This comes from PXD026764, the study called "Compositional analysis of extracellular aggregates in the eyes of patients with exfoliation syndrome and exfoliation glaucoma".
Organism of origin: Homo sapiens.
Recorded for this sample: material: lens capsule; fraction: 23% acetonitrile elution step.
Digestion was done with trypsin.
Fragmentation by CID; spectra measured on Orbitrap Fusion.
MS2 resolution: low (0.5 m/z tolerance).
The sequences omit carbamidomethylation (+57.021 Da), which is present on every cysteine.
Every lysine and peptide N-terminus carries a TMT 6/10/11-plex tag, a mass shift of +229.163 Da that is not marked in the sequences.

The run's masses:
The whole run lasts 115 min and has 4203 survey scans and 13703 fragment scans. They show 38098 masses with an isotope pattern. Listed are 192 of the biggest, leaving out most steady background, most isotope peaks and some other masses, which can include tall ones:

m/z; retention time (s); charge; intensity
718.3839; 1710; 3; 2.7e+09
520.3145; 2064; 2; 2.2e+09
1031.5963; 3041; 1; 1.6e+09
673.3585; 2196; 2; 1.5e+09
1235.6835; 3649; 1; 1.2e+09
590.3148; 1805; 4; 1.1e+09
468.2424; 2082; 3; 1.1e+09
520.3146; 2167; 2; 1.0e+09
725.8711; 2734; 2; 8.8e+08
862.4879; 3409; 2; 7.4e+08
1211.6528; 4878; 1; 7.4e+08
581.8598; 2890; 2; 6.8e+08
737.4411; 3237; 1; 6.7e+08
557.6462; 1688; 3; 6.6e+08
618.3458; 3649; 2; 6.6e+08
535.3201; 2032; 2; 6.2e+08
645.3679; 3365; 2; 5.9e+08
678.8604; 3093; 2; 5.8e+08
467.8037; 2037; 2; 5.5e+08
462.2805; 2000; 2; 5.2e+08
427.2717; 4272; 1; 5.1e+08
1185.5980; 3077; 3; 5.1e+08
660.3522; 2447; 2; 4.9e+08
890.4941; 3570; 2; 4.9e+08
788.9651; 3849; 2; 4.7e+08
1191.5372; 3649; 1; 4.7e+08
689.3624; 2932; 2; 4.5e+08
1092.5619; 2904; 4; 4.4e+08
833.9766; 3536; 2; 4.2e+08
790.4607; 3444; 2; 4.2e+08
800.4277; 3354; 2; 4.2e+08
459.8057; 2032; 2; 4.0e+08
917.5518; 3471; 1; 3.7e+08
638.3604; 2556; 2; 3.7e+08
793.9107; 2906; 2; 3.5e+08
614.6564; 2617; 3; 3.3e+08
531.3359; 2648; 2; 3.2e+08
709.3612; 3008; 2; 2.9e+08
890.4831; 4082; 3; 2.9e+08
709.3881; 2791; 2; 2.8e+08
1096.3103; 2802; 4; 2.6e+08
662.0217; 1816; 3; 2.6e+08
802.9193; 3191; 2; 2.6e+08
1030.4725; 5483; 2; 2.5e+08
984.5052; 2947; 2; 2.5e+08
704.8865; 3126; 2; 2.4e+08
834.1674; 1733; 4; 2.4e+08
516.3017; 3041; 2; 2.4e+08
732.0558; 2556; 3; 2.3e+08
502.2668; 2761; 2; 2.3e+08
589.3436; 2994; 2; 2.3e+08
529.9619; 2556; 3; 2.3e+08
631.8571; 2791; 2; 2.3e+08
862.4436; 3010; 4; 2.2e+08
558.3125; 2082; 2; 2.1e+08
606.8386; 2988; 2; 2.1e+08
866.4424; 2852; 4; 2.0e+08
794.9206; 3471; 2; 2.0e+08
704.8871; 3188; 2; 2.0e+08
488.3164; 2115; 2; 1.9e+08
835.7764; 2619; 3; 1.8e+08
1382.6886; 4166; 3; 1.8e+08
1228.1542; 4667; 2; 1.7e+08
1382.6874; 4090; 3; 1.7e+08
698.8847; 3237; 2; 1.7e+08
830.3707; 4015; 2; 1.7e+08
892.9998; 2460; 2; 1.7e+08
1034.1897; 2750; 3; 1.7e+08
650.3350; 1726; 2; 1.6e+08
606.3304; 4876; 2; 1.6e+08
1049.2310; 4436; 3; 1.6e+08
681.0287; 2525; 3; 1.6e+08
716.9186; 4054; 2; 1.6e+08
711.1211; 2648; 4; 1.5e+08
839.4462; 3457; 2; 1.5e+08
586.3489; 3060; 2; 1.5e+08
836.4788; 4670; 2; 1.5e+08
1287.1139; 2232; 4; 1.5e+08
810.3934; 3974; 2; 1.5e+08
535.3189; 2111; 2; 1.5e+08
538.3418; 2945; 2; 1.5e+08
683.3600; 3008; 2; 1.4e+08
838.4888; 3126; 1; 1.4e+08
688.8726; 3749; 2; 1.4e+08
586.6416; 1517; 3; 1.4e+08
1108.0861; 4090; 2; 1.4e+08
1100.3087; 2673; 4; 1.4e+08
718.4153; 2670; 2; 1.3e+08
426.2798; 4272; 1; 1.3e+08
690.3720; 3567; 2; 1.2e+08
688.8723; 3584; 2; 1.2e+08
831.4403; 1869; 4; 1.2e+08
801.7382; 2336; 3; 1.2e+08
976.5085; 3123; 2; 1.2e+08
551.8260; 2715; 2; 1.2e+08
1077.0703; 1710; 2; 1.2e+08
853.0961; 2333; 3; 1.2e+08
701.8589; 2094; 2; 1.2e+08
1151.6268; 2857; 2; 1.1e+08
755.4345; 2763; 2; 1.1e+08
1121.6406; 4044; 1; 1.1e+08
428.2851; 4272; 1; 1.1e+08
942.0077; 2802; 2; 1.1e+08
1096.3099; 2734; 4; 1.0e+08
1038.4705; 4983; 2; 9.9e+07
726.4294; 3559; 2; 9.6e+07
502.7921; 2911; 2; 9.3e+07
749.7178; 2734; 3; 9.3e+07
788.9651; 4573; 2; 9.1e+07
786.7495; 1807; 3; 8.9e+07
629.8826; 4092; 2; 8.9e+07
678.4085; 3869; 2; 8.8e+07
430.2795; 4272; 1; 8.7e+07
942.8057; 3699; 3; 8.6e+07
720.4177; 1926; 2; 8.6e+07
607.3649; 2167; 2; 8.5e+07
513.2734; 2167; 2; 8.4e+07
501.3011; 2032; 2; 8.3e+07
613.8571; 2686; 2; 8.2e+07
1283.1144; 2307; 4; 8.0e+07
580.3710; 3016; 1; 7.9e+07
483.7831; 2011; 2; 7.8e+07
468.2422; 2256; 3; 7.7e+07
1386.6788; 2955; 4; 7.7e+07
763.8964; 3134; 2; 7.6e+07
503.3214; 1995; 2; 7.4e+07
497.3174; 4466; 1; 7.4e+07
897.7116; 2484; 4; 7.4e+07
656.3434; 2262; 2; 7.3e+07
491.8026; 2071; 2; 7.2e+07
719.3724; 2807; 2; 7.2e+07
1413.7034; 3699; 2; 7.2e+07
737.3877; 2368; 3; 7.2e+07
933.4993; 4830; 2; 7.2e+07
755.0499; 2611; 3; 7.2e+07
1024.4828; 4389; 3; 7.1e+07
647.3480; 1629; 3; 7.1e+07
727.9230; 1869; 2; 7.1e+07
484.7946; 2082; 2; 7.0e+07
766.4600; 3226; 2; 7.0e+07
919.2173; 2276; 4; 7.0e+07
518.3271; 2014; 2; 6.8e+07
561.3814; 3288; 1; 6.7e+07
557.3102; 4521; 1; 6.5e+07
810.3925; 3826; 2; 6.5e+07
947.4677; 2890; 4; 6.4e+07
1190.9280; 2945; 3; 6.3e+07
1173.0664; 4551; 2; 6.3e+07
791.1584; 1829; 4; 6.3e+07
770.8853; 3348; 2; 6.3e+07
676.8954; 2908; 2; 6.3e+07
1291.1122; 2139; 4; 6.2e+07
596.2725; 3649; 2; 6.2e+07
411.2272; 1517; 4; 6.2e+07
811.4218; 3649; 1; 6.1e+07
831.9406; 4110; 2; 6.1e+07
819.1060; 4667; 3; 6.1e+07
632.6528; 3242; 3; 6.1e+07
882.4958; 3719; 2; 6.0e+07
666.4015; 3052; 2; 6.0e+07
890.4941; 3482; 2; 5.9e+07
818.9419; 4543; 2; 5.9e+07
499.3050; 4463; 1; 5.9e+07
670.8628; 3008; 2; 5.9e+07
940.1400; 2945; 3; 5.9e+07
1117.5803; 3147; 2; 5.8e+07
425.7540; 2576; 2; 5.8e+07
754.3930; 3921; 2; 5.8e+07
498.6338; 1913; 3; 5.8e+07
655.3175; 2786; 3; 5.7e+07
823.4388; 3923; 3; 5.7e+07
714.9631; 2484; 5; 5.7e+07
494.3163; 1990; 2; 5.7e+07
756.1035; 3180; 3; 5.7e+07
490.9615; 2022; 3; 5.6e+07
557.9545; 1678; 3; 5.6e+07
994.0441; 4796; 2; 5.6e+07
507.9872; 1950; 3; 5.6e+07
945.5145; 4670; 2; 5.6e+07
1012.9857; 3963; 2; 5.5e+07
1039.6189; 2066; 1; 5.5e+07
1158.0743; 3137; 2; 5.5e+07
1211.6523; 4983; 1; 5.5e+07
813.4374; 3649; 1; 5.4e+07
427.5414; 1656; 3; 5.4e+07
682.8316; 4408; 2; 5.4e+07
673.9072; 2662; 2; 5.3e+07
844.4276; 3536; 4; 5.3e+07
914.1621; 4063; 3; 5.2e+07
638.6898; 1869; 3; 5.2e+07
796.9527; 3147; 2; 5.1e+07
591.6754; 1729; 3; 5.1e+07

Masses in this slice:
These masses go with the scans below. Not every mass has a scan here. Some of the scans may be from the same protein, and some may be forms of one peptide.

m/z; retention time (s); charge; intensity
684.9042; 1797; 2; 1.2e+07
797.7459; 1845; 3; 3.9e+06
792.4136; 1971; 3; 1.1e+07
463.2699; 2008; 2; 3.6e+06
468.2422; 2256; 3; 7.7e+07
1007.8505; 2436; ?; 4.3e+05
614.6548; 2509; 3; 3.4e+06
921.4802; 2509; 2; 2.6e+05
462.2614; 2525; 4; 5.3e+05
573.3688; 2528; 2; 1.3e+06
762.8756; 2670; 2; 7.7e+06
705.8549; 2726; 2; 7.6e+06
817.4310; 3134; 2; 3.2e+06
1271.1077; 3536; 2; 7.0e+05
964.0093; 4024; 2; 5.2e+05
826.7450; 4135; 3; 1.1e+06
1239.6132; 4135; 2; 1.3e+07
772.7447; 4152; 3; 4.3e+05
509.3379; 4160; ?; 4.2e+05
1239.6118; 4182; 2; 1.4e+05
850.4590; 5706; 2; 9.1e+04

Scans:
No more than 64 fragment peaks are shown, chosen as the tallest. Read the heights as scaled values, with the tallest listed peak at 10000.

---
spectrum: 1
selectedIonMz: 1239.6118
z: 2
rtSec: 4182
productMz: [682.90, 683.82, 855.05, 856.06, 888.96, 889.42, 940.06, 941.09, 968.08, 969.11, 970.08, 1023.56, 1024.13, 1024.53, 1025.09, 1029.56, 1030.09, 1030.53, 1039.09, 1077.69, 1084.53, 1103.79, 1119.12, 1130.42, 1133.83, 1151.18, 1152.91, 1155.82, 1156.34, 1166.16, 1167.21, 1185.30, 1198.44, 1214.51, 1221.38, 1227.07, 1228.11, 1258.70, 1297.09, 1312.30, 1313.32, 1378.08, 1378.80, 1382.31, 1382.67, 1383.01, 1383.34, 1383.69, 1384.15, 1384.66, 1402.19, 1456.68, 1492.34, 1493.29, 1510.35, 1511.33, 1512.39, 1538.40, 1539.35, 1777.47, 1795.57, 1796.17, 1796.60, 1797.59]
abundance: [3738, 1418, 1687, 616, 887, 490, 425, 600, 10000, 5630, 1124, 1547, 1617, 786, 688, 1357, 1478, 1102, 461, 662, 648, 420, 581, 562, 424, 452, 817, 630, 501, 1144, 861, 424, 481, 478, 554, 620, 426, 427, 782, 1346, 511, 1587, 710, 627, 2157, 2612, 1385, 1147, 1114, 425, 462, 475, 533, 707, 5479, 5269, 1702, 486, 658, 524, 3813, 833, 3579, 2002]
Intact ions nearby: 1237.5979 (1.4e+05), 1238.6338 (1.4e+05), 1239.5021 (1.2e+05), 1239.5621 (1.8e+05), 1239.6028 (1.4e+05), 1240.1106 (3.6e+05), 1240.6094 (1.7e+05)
Rank 1: no peptide assigned

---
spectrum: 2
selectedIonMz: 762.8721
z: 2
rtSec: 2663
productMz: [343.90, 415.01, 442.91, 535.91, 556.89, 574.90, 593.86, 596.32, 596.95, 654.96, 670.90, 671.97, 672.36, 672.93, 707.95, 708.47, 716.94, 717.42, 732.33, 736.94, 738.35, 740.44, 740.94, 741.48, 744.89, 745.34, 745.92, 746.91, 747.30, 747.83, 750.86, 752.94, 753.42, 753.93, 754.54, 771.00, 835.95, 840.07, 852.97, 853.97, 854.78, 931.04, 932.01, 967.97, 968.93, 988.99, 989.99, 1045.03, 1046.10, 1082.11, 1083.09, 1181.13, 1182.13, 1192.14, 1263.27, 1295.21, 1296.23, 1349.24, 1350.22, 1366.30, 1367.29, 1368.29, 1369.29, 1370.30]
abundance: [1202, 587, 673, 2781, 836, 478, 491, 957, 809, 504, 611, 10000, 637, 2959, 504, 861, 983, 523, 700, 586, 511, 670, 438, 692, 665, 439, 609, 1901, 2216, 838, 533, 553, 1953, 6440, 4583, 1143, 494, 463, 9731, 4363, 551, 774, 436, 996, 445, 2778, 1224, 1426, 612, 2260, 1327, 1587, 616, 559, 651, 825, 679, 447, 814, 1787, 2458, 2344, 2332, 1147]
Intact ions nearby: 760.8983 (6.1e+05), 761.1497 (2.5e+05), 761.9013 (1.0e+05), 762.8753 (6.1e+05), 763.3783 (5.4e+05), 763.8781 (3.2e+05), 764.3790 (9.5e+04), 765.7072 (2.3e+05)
Rank 1: NVNDVCNFASR
Match confidence: 99%
Fragment matches: b1 = 343.90, a2 = 415.01, b2 = 442.91, b3 = 556.89, y5 = 593.86, b4-NH3 = 654.96, b4 = 671.97, y6-NH3 = 736.94, b5-H2O = 752.94, precursor-H2O^2 = 753.42, y6 = 753.93, precursor-NH3^2 = 754.54, b5 = 771.00, y7-NH3 = 835.95, y7 = 852.97, y7 13C = 853.97, b6 = 931.04, b6 13C = 932.01, y8 = 967.97, y8 13C = 968.93, b7 = 1045.03, b7 13C = 1046.10, y9 = 1082.11, y9 13C = 1083.09, y10 = 1181.13, y10 13C = 1182.13, b8 = 1192.14, b9 = 1263.27, b10 = 1350.22

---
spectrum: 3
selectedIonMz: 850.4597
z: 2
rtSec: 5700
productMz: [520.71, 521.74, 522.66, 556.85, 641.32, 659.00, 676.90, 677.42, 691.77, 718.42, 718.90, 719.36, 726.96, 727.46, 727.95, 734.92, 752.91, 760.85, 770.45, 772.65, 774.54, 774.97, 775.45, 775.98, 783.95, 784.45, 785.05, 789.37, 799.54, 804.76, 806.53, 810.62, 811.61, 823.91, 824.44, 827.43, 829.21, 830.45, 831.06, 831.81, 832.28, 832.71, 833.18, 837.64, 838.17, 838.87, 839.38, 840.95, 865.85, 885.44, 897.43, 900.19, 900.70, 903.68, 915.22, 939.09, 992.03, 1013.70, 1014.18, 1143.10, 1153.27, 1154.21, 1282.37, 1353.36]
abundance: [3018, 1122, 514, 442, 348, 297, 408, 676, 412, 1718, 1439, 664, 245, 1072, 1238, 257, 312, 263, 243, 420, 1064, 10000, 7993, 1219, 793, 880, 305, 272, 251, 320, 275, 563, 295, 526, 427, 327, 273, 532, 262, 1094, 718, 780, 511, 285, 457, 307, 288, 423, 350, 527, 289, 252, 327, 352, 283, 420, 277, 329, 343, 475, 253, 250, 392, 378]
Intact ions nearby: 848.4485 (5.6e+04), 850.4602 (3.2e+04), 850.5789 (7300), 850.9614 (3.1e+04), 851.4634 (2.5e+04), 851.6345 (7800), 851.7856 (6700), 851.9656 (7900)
Rank 1: LDVPVWDVEATLN
Match confidence: 45%
Also possible: none of these (prob. 55%)
Fragment matches: no ion series assigned

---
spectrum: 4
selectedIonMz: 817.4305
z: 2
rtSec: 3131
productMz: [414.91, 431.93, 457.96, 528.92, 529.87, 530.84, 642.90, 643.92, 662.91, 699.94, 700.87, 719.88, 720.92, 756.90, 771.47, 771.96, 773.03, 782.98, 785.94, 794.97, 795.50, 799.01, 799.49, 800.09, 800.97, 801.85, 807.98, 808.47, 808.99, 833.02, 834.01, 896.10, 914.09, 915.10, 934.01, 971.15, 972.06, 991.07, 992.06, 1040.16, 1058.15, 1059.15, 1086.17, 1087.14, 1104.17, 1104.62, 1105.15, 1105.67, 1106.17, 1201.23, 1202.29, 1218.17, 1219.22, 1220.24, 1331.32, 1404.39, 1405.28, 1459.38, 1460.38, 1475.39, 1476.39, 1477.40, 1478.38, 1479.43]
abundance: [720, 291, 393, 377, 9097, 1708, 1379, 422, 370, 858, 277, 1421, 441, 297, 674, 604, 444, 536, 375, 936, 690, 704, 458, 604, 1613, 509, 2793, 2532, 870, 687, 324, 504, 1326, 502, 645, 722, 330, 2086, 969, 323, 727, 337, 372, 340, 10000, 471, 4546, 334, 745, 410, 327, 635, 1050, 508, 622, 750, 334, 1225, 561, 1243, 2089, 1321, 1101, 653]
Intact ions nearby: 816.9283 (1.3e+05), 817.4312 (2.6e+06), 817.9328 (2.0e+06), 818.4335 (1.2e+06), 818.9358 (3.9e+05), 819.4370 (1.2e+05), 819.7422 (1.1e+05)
Rank 1: GQDLGTLGSCLQR
Match confidence: 99%
Fragment matches: b2 = 414.91, b3 = 529.87, b3 13C = 530.84, b4 = 642.90, b4 13C = 643.92, y5 = 662.91, b5 = 699.94, b5 13C = 700.87, y6 = 719.88, y6 13C = 720.92, b6-H2O = 782.98, b6 = 800.97, b6 13C = 801.85, precursor-H2O^2 = 807.98, y7 = 833.02, y7 13C = 834.01, b7-H2O = 896.10, b7 = 914.09, b7 13C = 915.10, y8 = 934.01, b8 = 971.15, b8 13C = 972.06, y9 = 991.07, y9 13C = 992.06, b9-H2O = 1040.16, b9 = 1058.15, b9 13C = 1059.15, y10-H2O = 1086.17, y10 = 1104.17, b10 = 1218.17, y11 = 1219.22, y11 13C = 1220.24, b11 = 1331.32, b12 = 1459.38, b12 13C = 1460.38

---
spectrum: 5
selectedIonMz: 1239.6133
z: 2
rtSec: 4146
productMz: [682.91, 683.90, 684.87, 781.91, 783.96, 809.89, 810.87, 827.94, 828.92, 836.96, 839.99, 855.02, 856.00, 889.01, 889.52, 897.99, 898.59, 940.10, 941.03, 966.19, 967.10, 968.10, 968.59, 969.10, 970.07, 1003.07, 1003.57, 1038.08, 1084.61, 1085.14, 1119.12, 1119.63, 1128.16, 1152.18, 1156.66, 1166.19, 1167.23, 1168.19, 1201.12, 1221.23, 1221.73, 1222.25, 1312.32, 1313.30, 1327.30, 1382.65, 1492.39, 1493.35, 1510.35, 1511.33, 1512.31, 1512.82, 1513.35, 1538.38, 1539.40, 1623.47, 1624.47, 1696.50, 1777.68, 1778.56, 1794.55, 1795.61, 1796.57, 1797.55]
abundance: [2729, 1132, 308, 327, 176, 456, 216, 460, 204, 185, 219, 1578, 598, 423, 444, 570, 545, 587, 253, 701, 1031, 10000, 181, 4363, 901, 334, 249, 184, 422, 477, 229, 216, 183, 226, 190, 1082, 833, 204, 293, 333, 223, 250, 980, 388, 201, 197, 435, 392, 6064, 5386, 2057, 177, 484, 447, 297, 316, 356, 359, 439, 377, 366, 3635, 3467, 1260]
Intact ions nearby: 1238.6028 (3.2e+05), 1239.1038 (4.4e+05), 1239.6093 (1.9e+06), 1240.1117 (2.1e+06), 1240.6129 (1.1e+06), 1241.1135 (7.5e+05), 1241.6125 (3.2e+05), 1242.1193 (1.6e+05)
Rank 1: HSQTTAIPSCPEGTVPLYSGF
Match confidence: 99%
Fragment matches: y6 or b4 = 682.91, y7 = 781.91, b6 = 855.02, b6 13C = 856.00, b7 = 968.10, b9 = 1152.18, y11 = 1166.19, y11 13C = 1167.23, b10 = 1312.32, b10 13C = 1313.30, y14-H2O = 1492.39, y14-H2O 13C = 1493.35, y14 = 1510.35, y14 13C = 1511.33, b12 = 1538.38, b12 13C = 1539.40, y15 = 1623.47, y15 13C = 1624.47, b14 = 1696.50, y17 = 1795.61, y17 13C = 1796.57

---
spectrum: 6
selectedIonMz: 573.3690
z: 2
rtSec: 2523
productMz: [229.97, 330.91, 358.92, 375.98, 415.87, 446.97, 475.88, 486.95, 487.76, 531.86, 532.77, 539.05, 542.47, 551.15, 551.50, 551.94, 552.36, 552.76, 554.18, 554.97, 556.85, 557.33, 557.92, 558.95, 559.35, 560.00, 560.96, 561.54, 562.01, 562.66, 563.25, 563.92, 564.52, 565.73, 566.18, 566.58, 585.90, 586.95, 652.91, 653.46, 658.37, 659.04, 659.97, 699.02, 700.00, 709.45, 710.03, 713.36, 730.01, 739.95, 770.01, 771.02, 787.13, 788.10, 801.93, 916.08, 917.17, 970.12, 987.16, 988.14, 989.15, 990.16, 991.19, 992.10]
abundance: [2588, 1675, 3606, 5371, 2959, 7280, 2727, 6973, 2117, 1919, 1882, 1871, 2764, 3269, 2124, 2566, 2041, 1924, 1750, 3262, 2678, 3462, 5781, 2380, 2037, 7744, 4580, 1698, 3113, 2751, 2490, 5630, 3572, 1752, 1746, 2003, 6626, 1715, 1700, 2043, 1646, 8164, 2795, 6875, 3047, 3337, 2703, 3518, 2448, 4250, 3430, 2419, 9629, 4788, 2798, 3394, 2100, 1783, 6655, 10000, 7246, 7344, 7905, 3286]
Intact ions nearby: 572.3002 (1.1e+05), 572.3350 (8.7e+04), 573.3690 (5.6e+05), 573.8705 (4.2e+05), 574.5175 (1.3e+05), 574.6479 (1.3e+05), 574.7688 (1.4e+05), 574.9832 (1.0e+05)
Rank 1: EGAVLAK
Match confidence: 95%
Fragment matches: a1 = 330.91, b1 = 358.92, y1 = 375.98, b2 = 415.87, y2 = 446.97, b3 = 486.95, b3 13C = 487.76, y3 = 560.00, precursor-H2O^2 = 563.92, b4 = 585.90, b4 13C = 586.95, y4 = 659.04, y4 13C = 659.97, b5 = 699.02, b5 13C = 700.00, y5 = 730.01, b6 = 770.01, y6 = 787.13, y6 13C = 788.10

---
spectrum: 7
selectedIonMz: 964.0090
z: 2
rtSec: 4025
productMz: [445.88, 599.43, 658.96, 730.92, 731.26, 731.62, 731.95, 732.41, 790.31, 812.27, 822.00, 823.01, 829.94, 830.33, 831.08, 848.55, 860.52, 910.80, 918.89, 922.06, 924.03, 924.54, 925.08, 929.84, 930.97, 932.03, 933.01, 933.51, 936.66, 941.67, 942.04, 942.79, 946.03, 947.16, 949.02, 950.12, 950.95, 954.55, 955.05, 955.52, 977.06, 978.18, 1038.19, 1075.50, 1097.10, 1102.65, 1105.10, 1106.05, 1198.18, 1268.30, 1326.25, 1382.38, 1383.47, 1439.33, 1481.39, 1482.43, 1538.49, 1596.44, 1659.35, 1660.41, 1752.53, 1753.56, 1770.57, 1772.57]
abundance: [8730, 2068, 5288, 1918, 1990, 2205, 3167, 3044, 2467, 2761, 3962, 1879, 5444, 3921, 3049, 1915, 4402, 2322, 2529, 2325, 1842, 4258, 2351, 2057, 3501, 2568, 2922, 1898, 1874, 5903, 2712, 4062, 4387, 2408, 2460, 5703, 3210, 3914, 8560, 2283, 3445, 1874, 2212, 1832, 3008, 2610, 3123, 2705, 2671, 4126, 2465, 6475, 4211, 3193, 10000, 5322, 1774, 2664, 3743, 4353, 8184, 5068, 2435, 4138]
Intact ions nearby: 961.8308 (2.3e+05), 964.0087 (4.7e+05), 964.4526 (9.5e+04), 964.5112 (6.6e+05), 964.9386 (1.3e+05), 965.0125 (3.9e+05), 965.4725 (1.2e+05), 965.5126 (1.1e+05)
Rank 1: TDVNYQFTQIVVDR
Match confidence: 99%
Fragment matches: b2 = 445.88, b4 = 658.96, b5 = 822.00, b5 13C = 823.01, y7 = 830.33, a6 = 922.06, b6-NH3 = 933.01, b6 = 950.12, b6 13C = 950.95, precursor-H2O^2 = 955.05, y8 = 977.06, y8 13C = 978.18, b7 = 1097.10, y9 = 1105.10, y9 13C = 1106.05, b8 = 1198.18, y10 = 1268.30, b9 = 1326.25, y11 = 1382.38, y11 13C = 1383.47, b10 = 1439.33, y12 = 1481.39, y12 13C = 1482.43, b11 = 1538.49, y13 = 1596.44, b13 = 1752.53, b13 13C = 1753.56

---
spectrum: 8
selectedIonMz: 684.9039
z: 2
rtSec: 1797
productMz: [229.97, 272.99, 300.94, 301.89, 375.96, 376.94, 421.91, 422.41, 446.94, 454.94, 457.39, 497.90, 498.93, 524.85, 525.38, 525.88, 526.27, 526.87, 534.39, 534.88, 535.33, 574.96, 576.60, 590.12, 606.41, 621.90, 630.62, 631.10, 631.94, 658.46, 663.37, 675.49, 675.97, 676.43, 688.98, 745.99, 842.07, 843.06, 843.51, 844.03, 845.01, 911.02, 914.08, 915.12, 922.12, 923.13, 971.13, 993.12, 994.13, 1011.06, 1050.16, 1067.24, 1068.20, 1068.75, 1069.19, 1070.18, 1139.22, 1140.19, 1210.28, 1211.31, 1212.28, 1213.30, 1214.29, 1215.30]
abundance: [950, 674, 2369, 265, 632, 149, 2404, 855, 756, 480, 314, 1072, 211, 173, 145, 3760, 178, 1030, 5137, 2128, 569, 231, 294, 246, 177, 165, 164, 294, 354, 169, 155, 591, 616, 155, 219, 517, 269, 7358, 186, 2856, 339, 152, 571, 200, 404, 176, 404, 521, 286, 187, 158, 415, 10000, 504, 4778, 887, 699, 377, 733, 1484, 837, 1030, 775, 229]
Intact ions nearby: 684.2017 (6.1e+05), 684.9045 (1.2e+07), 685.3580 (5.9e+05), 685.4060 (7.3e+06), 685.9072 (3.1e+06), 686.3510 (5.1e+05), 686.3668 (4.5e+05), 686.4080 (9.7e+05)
Rank 1: APGAPGGGQAK
Match confidence: 90%
Fragment matches: a1 = 272.99, b1 = 300.94, y1 = 375.96, y1 13C = 376.94, y7^2 = 421.91, y2 = 446.94, b3 = 454.94, y8^2 = 457.39, a4 = 497.90, b4 = 525.88, y10^2 = 534.39, y3 = 574.96, y4 = 631.94, y5 = 688.98, y6 = 745.99, y7 = 843.06, y8 = 914.08, y8 13C = 915.12, b9 = 922.12, b9 13C = 923.13, y9 = 971.13, b10 = 993.12, b10 13C = 994.13, y10 = 1068.20

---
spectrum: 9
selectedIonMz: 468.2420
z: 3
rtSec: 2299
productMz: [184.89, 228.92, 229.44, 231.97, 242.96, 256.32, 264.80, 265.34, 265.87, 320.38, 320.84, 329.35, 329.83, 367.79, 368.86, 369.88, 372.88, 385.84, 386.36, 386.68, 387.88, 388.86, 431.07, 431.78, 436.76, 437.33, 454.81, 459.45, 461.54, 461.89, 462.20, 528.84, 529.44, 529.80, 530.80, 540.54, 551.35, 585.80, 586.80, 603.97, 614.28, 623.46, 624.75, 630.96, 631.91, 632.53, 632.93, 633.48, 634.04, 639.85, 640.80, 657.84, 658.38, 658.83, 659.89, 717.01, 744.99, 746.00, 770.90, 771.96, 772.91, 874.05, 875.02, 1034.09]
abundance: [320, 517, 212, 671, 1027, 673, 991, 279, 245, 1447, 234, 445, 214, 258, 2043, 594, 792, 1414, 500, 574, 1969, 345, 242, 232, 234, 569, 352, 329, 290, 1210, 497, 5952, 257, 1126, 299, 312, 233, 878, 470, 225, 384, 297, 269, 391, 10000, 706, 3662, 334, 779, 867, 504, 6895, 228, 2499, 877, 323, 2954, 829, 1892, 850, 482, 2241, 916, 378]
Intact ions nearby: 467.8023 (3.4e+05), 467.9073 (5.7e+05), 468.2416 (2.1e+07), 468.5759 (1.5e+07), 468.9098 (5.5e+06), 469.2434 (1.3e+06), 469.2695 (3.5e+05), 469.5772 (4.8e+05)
Rank 1: ASPFLECHGR
Match confidence: 60%
Also possible: SAPFIECHGR (prob. 40%)
The evidence is split between these peptides.
Fragment matches (best match): b3^2 = 242.96, y4^2 = 264.80, y5-H2O^2 = 320.38, y5^2 = 329.35, y3 = 368.86, b5^2 = 372.88, y6^2 = 385.84, b2 = 387.88, b2 13C = 388.86, b6^2 = 437.33, y7^2 = 459.45, precursor-H2O^3 = 461.89, y4 = 528.84, y9^2 = 551.35, b8^2 = 585.80, b4 = 631.91, y5-H2O = 639.85, y5 = 657.84, b5 = 744.99, b5 13C = 746.00, y6 = 770.90, y6 13C = 771.96, b6 = 874.05, b6 13C = 875.02, b7 = 1034.09

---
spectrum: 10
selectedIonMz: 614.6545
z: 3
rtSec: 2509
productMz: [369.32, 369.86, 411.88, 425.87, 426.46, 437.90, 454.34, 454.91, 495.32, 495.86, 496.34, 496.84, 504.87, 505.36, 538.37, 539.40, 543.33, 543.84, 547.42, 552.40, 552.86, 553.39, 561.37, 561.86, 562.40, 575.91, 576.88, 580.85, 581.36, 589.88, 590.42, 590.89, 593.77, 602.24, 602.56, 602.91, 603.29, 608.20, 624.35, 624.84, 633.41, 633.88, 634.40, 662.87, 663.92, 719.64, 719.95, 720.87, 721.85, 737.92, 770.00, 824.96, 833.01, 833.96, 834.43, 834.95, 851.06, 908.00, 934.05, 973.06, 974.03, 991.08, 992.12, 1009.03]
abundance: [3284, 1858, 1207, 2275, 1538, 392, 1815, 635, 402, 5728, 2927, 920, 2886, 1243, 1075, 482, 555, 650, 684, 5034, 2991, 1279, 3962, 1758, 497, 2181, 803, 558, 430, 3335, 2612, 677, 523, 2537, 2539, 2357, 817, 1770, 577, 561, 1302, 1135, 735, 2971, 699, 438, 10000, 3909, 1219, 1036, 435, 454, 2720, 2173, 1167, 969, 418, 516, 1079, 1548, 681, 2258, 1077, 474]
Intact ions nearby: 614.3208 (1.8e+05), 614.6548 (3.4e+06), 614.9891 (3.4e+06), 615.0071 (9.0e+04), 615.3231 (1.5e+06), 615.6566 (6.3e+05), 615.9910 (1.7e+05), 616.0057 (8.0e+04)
Compared with scan 4, the neutral mass is about 208.10 Da heavier. The peaks in common include that scan's y5, y6, y8 and y9. Shifted by that mass: that scan's b3 to 737.92 (b5 here), b4 to 851.06 (b6 here), b5 to 908.00 (b7 here), b6 to 1009.03 (b8 here).
Rank 1: AHGQDLGTLGSCLQR
Match confidence: 99%
Fragment matches: b5^2 = 369.32, b6^2 = 425.87, b2 = 437.90, b7^2 = 454.34, y9^2 = 495.86, b8^2 = 504.87, y10^2 = 552.40, b9^2 = 561.37, y4 = 575.91, y4 13C = 576.88, b10^2 = 589.88, b11^2 = 633.41, y5 = 662.87, y5 13C = 663.92, y6 = 719.95, y6 13C = 720.87, b5 = 737.92, b13^2 = 770.00, y7 or b6-H2O = 833.01, b14^2 = 834.43, b6 = 851.06, b7 = 908.00, y8 = 934.05, y9 = 991.08, y9 13C = 992.12, b8 = 1009.03

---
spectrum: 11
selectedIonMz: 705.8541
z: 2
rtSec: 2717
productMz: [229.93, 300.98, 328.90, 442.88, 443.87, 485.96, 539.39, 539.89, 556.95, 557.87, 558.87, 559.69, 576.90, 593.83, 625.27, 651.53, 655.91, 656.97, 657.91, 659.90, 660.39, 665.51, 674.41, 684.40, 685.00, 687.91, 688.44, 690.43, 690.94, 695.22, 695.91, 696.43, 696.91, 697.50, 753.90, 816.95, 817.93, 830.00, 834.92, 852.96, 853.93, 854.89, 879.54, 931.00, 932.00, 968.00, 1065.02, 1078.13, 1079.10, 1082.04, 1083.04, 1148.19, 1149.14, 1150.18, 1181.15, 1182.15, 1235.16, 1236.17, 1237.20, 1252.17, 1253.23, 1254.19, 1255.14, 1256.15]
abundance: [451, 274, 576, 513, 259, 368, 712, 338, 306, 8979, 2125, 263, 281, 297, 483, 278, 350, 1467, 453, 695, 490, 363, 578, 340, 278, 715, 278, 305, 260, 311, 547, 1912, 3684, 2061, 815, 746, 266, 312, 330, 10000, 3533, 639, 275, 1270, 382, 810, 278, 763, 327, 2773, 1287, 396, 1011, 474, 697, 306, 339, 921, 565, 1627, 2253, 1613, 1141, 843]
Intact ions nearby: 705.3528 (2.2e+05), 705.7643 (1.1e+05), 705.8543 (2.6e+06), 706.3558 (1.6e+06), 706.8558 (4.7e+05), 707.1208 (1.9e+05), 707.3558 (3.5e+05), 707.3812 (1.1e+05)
Compared with scan 2, this peptide measures about 114.04 Da lighter. Recurring here: scan 2's y5, y6, y7, y8 and y9. Shifted by that mass: that scan's b2 to 328.90 (b1 here), b3 to 442.88 (b2 here), b4 to 557.87 (b3 here), b5 to 656.97 (b4 here), b6 to 816.95 (b5 here).
Rank 1: VNDVCNFASR
Match confidence: 99%
Fragment matches: a1 = 300.98, b1 = 328.90, b2 = 442.88, b3-H2O = 539.89, b3 = 557.87, b3 13C = 558.87, y5-NH3 = 576.90, y5 = 593.83, b4 = 656.97, b4 13C = 657.91, precursor-H2O^2 = 696.91, precursor-NH3^2 = 697.50, y6 = 753.90, b5 = 816.95, b5 13C = 817.93, y7-H2O = 834.92, y7 = 852.96, y7 13C = 853.93, b6 = 931.00, b6 13C = 932.00, y8 = 968.00, y9-NH3 = 1065.02, b7 = 1078.13, b7 13C = 1079.10, y9 = 1082.04, y9 13C = 1083.04, b8 = 1149.14, b8 13C = 1150.18, b9 = 1236.17, b9 13C = 1237.20

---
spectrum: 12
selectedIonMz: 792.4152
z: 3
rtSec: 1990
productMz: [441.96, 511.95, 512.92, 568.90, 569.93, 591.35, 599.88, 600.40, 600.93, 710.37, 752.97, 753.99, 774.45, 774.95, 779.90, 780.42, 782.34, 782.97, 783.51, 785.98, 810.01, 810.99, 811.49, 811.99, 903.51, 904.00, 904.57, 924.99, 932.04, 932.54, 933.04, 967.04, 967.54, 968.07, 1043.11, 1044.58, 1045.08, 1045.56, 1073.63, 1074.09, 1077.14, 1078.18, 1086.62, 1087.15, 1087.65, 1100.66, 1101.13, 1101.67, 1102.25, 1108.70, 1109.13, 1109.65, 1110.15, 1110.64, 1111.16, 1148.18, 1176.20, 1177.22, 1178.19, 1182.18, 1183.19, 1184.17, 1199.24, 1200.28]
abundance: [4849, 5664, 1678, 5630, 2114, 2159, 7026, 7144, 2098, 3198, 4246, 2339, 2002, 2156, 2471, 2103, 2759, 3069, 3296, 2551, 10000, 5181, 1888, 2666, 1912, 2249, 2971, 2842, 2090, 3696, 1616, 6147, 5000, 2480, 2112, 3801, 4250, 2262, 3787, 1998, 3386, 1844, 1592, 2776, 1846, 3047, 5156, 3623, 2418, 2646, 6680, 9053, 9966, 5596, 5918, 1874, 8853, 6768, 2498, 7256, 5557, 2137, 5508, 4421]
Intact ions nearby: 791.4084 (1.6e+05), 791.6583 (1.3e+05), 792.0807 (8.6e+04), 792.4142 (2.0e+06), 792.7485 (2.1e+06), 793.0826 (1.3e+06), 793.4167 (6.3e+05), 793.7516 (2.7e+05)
Rank 1: GPQGPSGPP[+15.9949]GVP[+15.9949]GSP[+15.9949]GSSRPGLR
Match confidence: 65%
Also possible: none of these (prob. 35%)
Fragment matches: y4 = 441.96, b3 = 511.95, b3 13C = 512.92, b4 = 568.90, b4 13C = 569.93, y12^2 = 600.40, b6 = 752.97, b6 13C = 753.99, y16^2 = 783.51, b7 = 810.01, b7 13C = 810.99, y17^2 = 811.49, y19^2 = 904.00, y20^2 = 932.54, b19^2 = 967.04, y22^2 = 1045.08, b10 = 1077.14, b10 13C = 1078.18, b22^2 = 1101.13, b11 = 1176.20, b11 13C = 1177.22, y12 = 1199.24, y12 13C = 1200.28

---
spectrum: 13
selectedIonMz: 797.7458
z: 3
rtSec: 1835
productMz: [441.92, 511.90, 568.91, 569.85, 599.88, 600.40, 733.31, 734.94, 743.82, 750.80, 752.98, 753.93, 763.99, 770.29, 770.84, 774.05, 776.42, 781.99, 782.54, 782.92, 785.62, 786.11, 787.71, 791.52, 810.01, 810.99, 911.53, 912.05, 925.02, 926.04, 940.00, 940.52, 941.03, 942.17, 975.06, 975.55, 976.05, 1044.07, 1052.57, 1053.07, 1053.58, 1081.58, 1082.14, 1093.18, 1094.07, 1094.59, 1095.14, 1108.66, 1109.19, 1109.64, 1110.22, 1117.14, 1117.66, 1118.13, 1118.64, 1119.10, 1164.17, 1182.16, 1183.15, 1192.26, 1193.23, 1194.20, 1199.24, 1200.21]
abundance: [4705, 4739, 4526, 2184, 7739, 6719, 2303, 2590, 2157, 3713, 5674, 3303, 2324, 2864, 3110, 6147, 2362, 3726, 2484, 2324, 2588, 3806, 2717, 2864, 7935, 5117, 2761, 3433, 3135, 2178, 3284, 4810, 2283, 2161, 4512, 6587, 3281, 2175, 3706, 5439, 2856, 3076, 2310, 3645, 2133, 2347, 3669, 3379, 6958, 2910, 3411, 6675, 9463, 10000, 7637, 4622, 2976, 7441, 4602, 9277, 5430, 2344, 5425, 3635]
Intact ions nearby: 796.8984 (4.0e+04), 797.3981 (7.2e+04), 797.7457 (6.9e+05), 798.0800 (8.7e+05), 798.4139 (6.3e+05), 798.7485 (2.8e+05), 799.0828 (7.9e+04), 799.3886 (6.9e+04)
Rank 1: GPQGPSGP[+15.9949]P[+15.9949]GVP[+15.9949]GSP[+15.9949]GSSRPGLR
Match confidence: 55%
Also possible: GPQGP[+15.9949]SGPP[+15.9949]GVP[+15.9949]GSP[+15.9949]GSSRPGLR (prob. 10%); none of these (prob. 35%)
Positional isomers that this scan does not fully resolve.
Fragment matches (best match): y4 = 441.92, b3 = 511.90, b4 = 568.91, b4 13C = 569.85, y12^2 = 599.88, y15^2 or b6-H2O = 734.94, b6 = 752.98, b6 13C = 753.93, b7 or b16^2 = 810.01, y19^2 = 912.05, y20^2 = 940.52, b19^2 = 975.55, y22^2 = 1053.07, b10 = 1093.18, b10 13C = 1094.07, b22^2 = 1109.19, b11 = 1192.26, b11 13C = 1193.23, y12 = 1199.24, y12 13C = 1200.21

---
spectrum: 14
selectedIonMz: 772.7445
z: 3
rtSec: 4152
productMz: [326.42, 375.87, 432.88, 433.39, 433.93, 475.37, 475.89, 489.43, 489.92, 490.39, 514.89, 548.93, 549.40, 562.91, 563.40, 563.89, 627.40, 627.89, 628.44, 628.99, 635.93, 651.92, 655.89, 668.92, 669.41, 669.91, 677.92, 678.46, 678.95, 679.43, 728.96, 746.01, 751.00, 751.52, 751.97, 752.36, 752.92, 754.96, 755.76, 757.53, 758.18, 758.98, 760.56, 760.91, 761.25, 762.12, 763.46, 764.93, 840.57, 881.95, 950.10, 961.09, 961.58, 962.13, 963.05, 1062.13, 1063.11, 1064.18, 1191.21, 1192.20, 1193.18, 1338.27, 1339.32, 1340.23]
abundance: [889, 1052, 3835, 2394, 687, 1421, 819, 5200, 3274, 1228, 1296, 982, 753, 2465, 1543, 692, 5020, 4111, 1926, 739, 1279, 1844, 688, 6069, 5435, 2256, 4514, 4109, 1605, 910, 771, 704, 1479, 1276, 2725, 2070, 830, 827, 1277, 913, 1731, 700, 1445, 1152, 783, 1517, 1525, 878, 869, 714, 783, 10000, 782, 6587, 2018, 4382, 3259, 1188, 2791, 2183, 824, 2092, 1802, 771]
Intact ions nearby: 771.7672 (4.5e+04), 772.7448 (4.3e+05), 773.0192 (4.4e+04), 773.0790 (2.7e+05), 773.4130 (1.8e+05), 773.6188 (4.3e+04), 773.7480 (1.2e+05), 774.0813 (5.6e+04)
Rank 1: N[+0.9840]AVHVNLFETPVEAQYVR
Match confidence: 85%
Also possible: none of these (prob. 15%)
Fragment matches: b4^2 = 326.42, b5^2 = 375.87, b6^2 or y7^2 = 432.88, b7^2 = 489.43, b3 = 514.89, b8^2 = 562.91, b9^2 = 627.40, y5 = 635.93, b4 = 651.92, y11^2 = 669.41, b10^2 = 677.92, b5 = 751.00, y6 = 764.93, b13^2 = 840.57, y8 = 961.09, y9 = 1062.13, y9 13C = 1063.11, y10 = 1191.21, y10 13C = 1192.20, y11 = 1338.27, y11 13C = 1339.32

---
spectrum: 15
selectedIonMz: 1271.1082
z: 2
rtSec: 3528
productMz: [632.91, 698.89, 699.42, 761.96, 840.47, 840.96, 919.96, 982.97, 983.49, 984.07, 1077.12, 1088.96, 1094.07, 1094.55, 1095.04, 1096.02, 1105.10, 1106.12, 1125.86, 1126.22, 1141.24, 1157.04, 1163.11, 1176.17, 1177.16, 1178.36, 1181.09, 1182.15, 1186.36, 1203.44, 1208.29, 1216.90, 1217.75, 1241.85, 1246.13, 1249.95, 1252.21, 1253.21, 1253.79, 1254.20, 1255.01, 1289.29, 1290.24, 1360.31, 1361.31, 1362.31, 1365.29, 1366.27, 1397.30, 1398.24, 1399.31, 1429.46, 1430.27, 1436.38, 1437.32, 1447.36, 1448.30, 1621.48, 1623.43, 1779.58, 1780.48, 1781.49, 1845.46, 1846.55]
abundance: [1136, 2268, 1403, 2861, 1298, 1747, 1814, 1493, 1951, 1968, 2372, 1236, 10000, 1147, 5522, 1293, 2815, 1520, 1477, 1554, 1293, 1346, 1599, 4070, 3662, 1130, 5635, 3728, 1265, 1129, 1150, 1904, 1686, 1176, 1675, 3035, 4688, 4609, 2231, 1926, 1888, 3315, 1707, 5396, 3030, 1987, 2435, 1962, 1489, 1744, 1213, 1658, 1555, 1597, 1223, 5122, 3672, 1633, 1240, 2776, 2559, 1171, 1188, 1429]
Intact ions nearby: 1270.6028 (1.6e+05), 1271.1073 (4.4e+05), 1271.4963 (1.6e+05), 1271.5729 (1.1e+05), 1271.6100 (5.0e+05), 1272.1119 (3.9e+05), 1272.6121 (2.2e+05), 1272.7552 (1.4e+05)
Rank 1: TSAGSEGTGQALASPGSCLEEFR
Match confidence: 90%
Fragment matches: b5 = 632.91, b6 = 761.96, b8 = 919.96, a10 or y9-NH3 = 1077.12, y9 = 1094.07, b10 = 1105.10, b10 13C = 1106.12, y10-H2O = 1163.11, b11 = 1176.17, b11 13C = 1177.16, y10 = 1181.09, y10 13C = 1182.15, y11 = 1252.21, y11 13C = 1253.21, b12 = 1289.29, b12 13C = 1290.24, b13 = 1360.31, b13 13C = 1361.31, y12 = 1365.29, y12 13C = 1366.27, b14-H2O = 1429.46, b14-H2O 13C = 1430.27, y13 = 1436.38, y13 13C = 1437.32, b14 = 1447.36, b14 13C = 1448.30, y15 = 1621.48, y17 = 1779.58, y17 13C = 1780.48

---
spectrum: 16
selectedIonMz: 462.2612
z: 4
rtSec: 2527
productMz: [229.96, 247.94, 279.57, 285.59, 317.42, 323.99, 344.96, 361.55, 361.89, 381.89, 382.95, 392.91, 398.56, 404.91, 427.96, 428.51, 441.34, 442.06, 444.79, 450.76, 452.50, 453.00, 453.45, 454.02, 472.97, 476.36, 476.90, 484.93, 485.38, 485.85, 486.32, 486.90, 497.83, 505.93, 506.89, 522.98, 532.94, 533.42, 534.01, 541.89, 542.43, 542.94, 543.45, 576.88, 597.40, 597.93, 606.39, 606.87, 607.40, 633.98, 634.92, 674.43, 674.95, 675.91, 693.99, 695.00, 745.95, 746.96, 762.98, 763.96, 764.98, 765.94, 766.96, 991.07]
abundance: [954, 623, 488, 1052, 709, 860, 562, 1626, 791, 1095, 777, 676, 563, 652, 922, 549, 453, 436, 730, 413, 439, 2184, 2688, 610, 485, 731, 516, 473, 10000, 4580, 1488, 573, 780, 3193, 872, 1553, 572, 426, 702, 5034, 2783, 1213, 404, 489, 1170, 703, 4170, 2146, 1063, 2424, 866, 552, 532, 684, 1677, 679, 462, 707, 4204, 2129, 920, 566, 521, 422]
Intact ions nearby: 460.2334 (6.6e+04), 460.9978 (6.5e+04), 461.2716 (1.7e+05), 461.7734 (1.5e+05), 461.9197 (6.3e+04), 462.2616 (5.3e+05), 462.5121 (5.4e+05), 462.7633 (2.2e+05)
Rank 1: YLQELDKDHAR
Match confidence: 99%
Fragment matches: y5^3 = 285.59, y6^3 = 323.99, b4^2 = 381.89, b1 = 392.91, y5^2 = 427.96, y6^2 = 485.38, y4 = 497.83, b2 = 505.93, b2 13C = 506.89, y7^2 = 541.89, y8^2 = 606.39, b3 = 633.98, b3 13C = 634.92, b4 = 762.98, b4 13C = 763.96

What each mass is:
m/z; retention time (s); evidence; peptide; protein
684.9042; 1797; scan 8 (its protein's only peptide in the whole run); APGAPGGGQAK; DIPK1C (rests on one peptide)
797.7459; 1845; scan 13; GPQGPSGP[+15.9949]P[+15.9949]GVP[+15.9949]GSP[+15.9949]GSSRPGLR (uncertain); COL4A3, if the peptide is right
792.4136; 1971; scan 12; GPQGPSGPP[+15.9949]GVP[+15.9949]GSP[+15.9949]GSSRPGLR (uncertain); COL4A3, if the peptide is right
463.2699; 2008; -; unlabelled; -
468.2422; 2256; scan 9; ASPFLECHGR (uncertain); COL4A3, if the peptide is right
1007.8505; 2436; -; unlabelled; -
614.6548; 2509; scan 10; AHGQDLGTLGSCLQR; COL4A3
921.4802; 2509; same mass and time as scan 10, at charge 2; AHGQDLGTLGSCLQR; COL4A3
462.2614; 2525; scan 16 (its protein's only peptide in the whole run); YLQELDKDHAR; FUT3 (or a close relative) (rests on one peptide)
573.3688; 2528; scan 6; EGAVLAK; QSOX1
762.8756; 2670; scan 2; NVNDVCNFASR; COL4A3
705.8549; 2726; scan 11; VNDVCNFASR; COL4A3
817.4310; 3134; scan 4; GQDLGTLGSCLQR; COL4A3
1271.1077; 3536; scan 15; TSAGSEGTGQALASPGSCLEEFR; COL4A3
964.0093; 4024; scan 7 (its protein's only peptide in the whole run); TDVNYQFTQIVVDR; SEMA3A (rests on one peptide)
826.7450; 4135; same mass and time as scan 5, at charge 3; HSQTTAIPSCPEGTVPLYSGF; COL4A3
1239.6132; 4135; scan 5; HSQTTAIPSCPEGTVPLYSGF; COL4A3
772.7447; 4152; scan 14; N[+0.9840]AVHVNLFETPVEAQYVR; MFGE8
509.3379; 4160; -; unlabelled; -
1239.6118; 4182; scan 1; unlabelled; -
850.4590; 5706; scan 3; LDVPVWDVEATLN (only a guess); QSOX1, if the peptide is right

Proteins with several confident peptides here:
- Scans 2, 4, 5, 10, 11 and 15: 6 peptides of Collagen alpha-3(IV) chain (COL4A3, Q01955). These scans cover residues 1451-1471, 1482-1496, 1506-1516 and 1587-1609 of its 1670 residues. Scans 9, 12 and 13 may belong here too.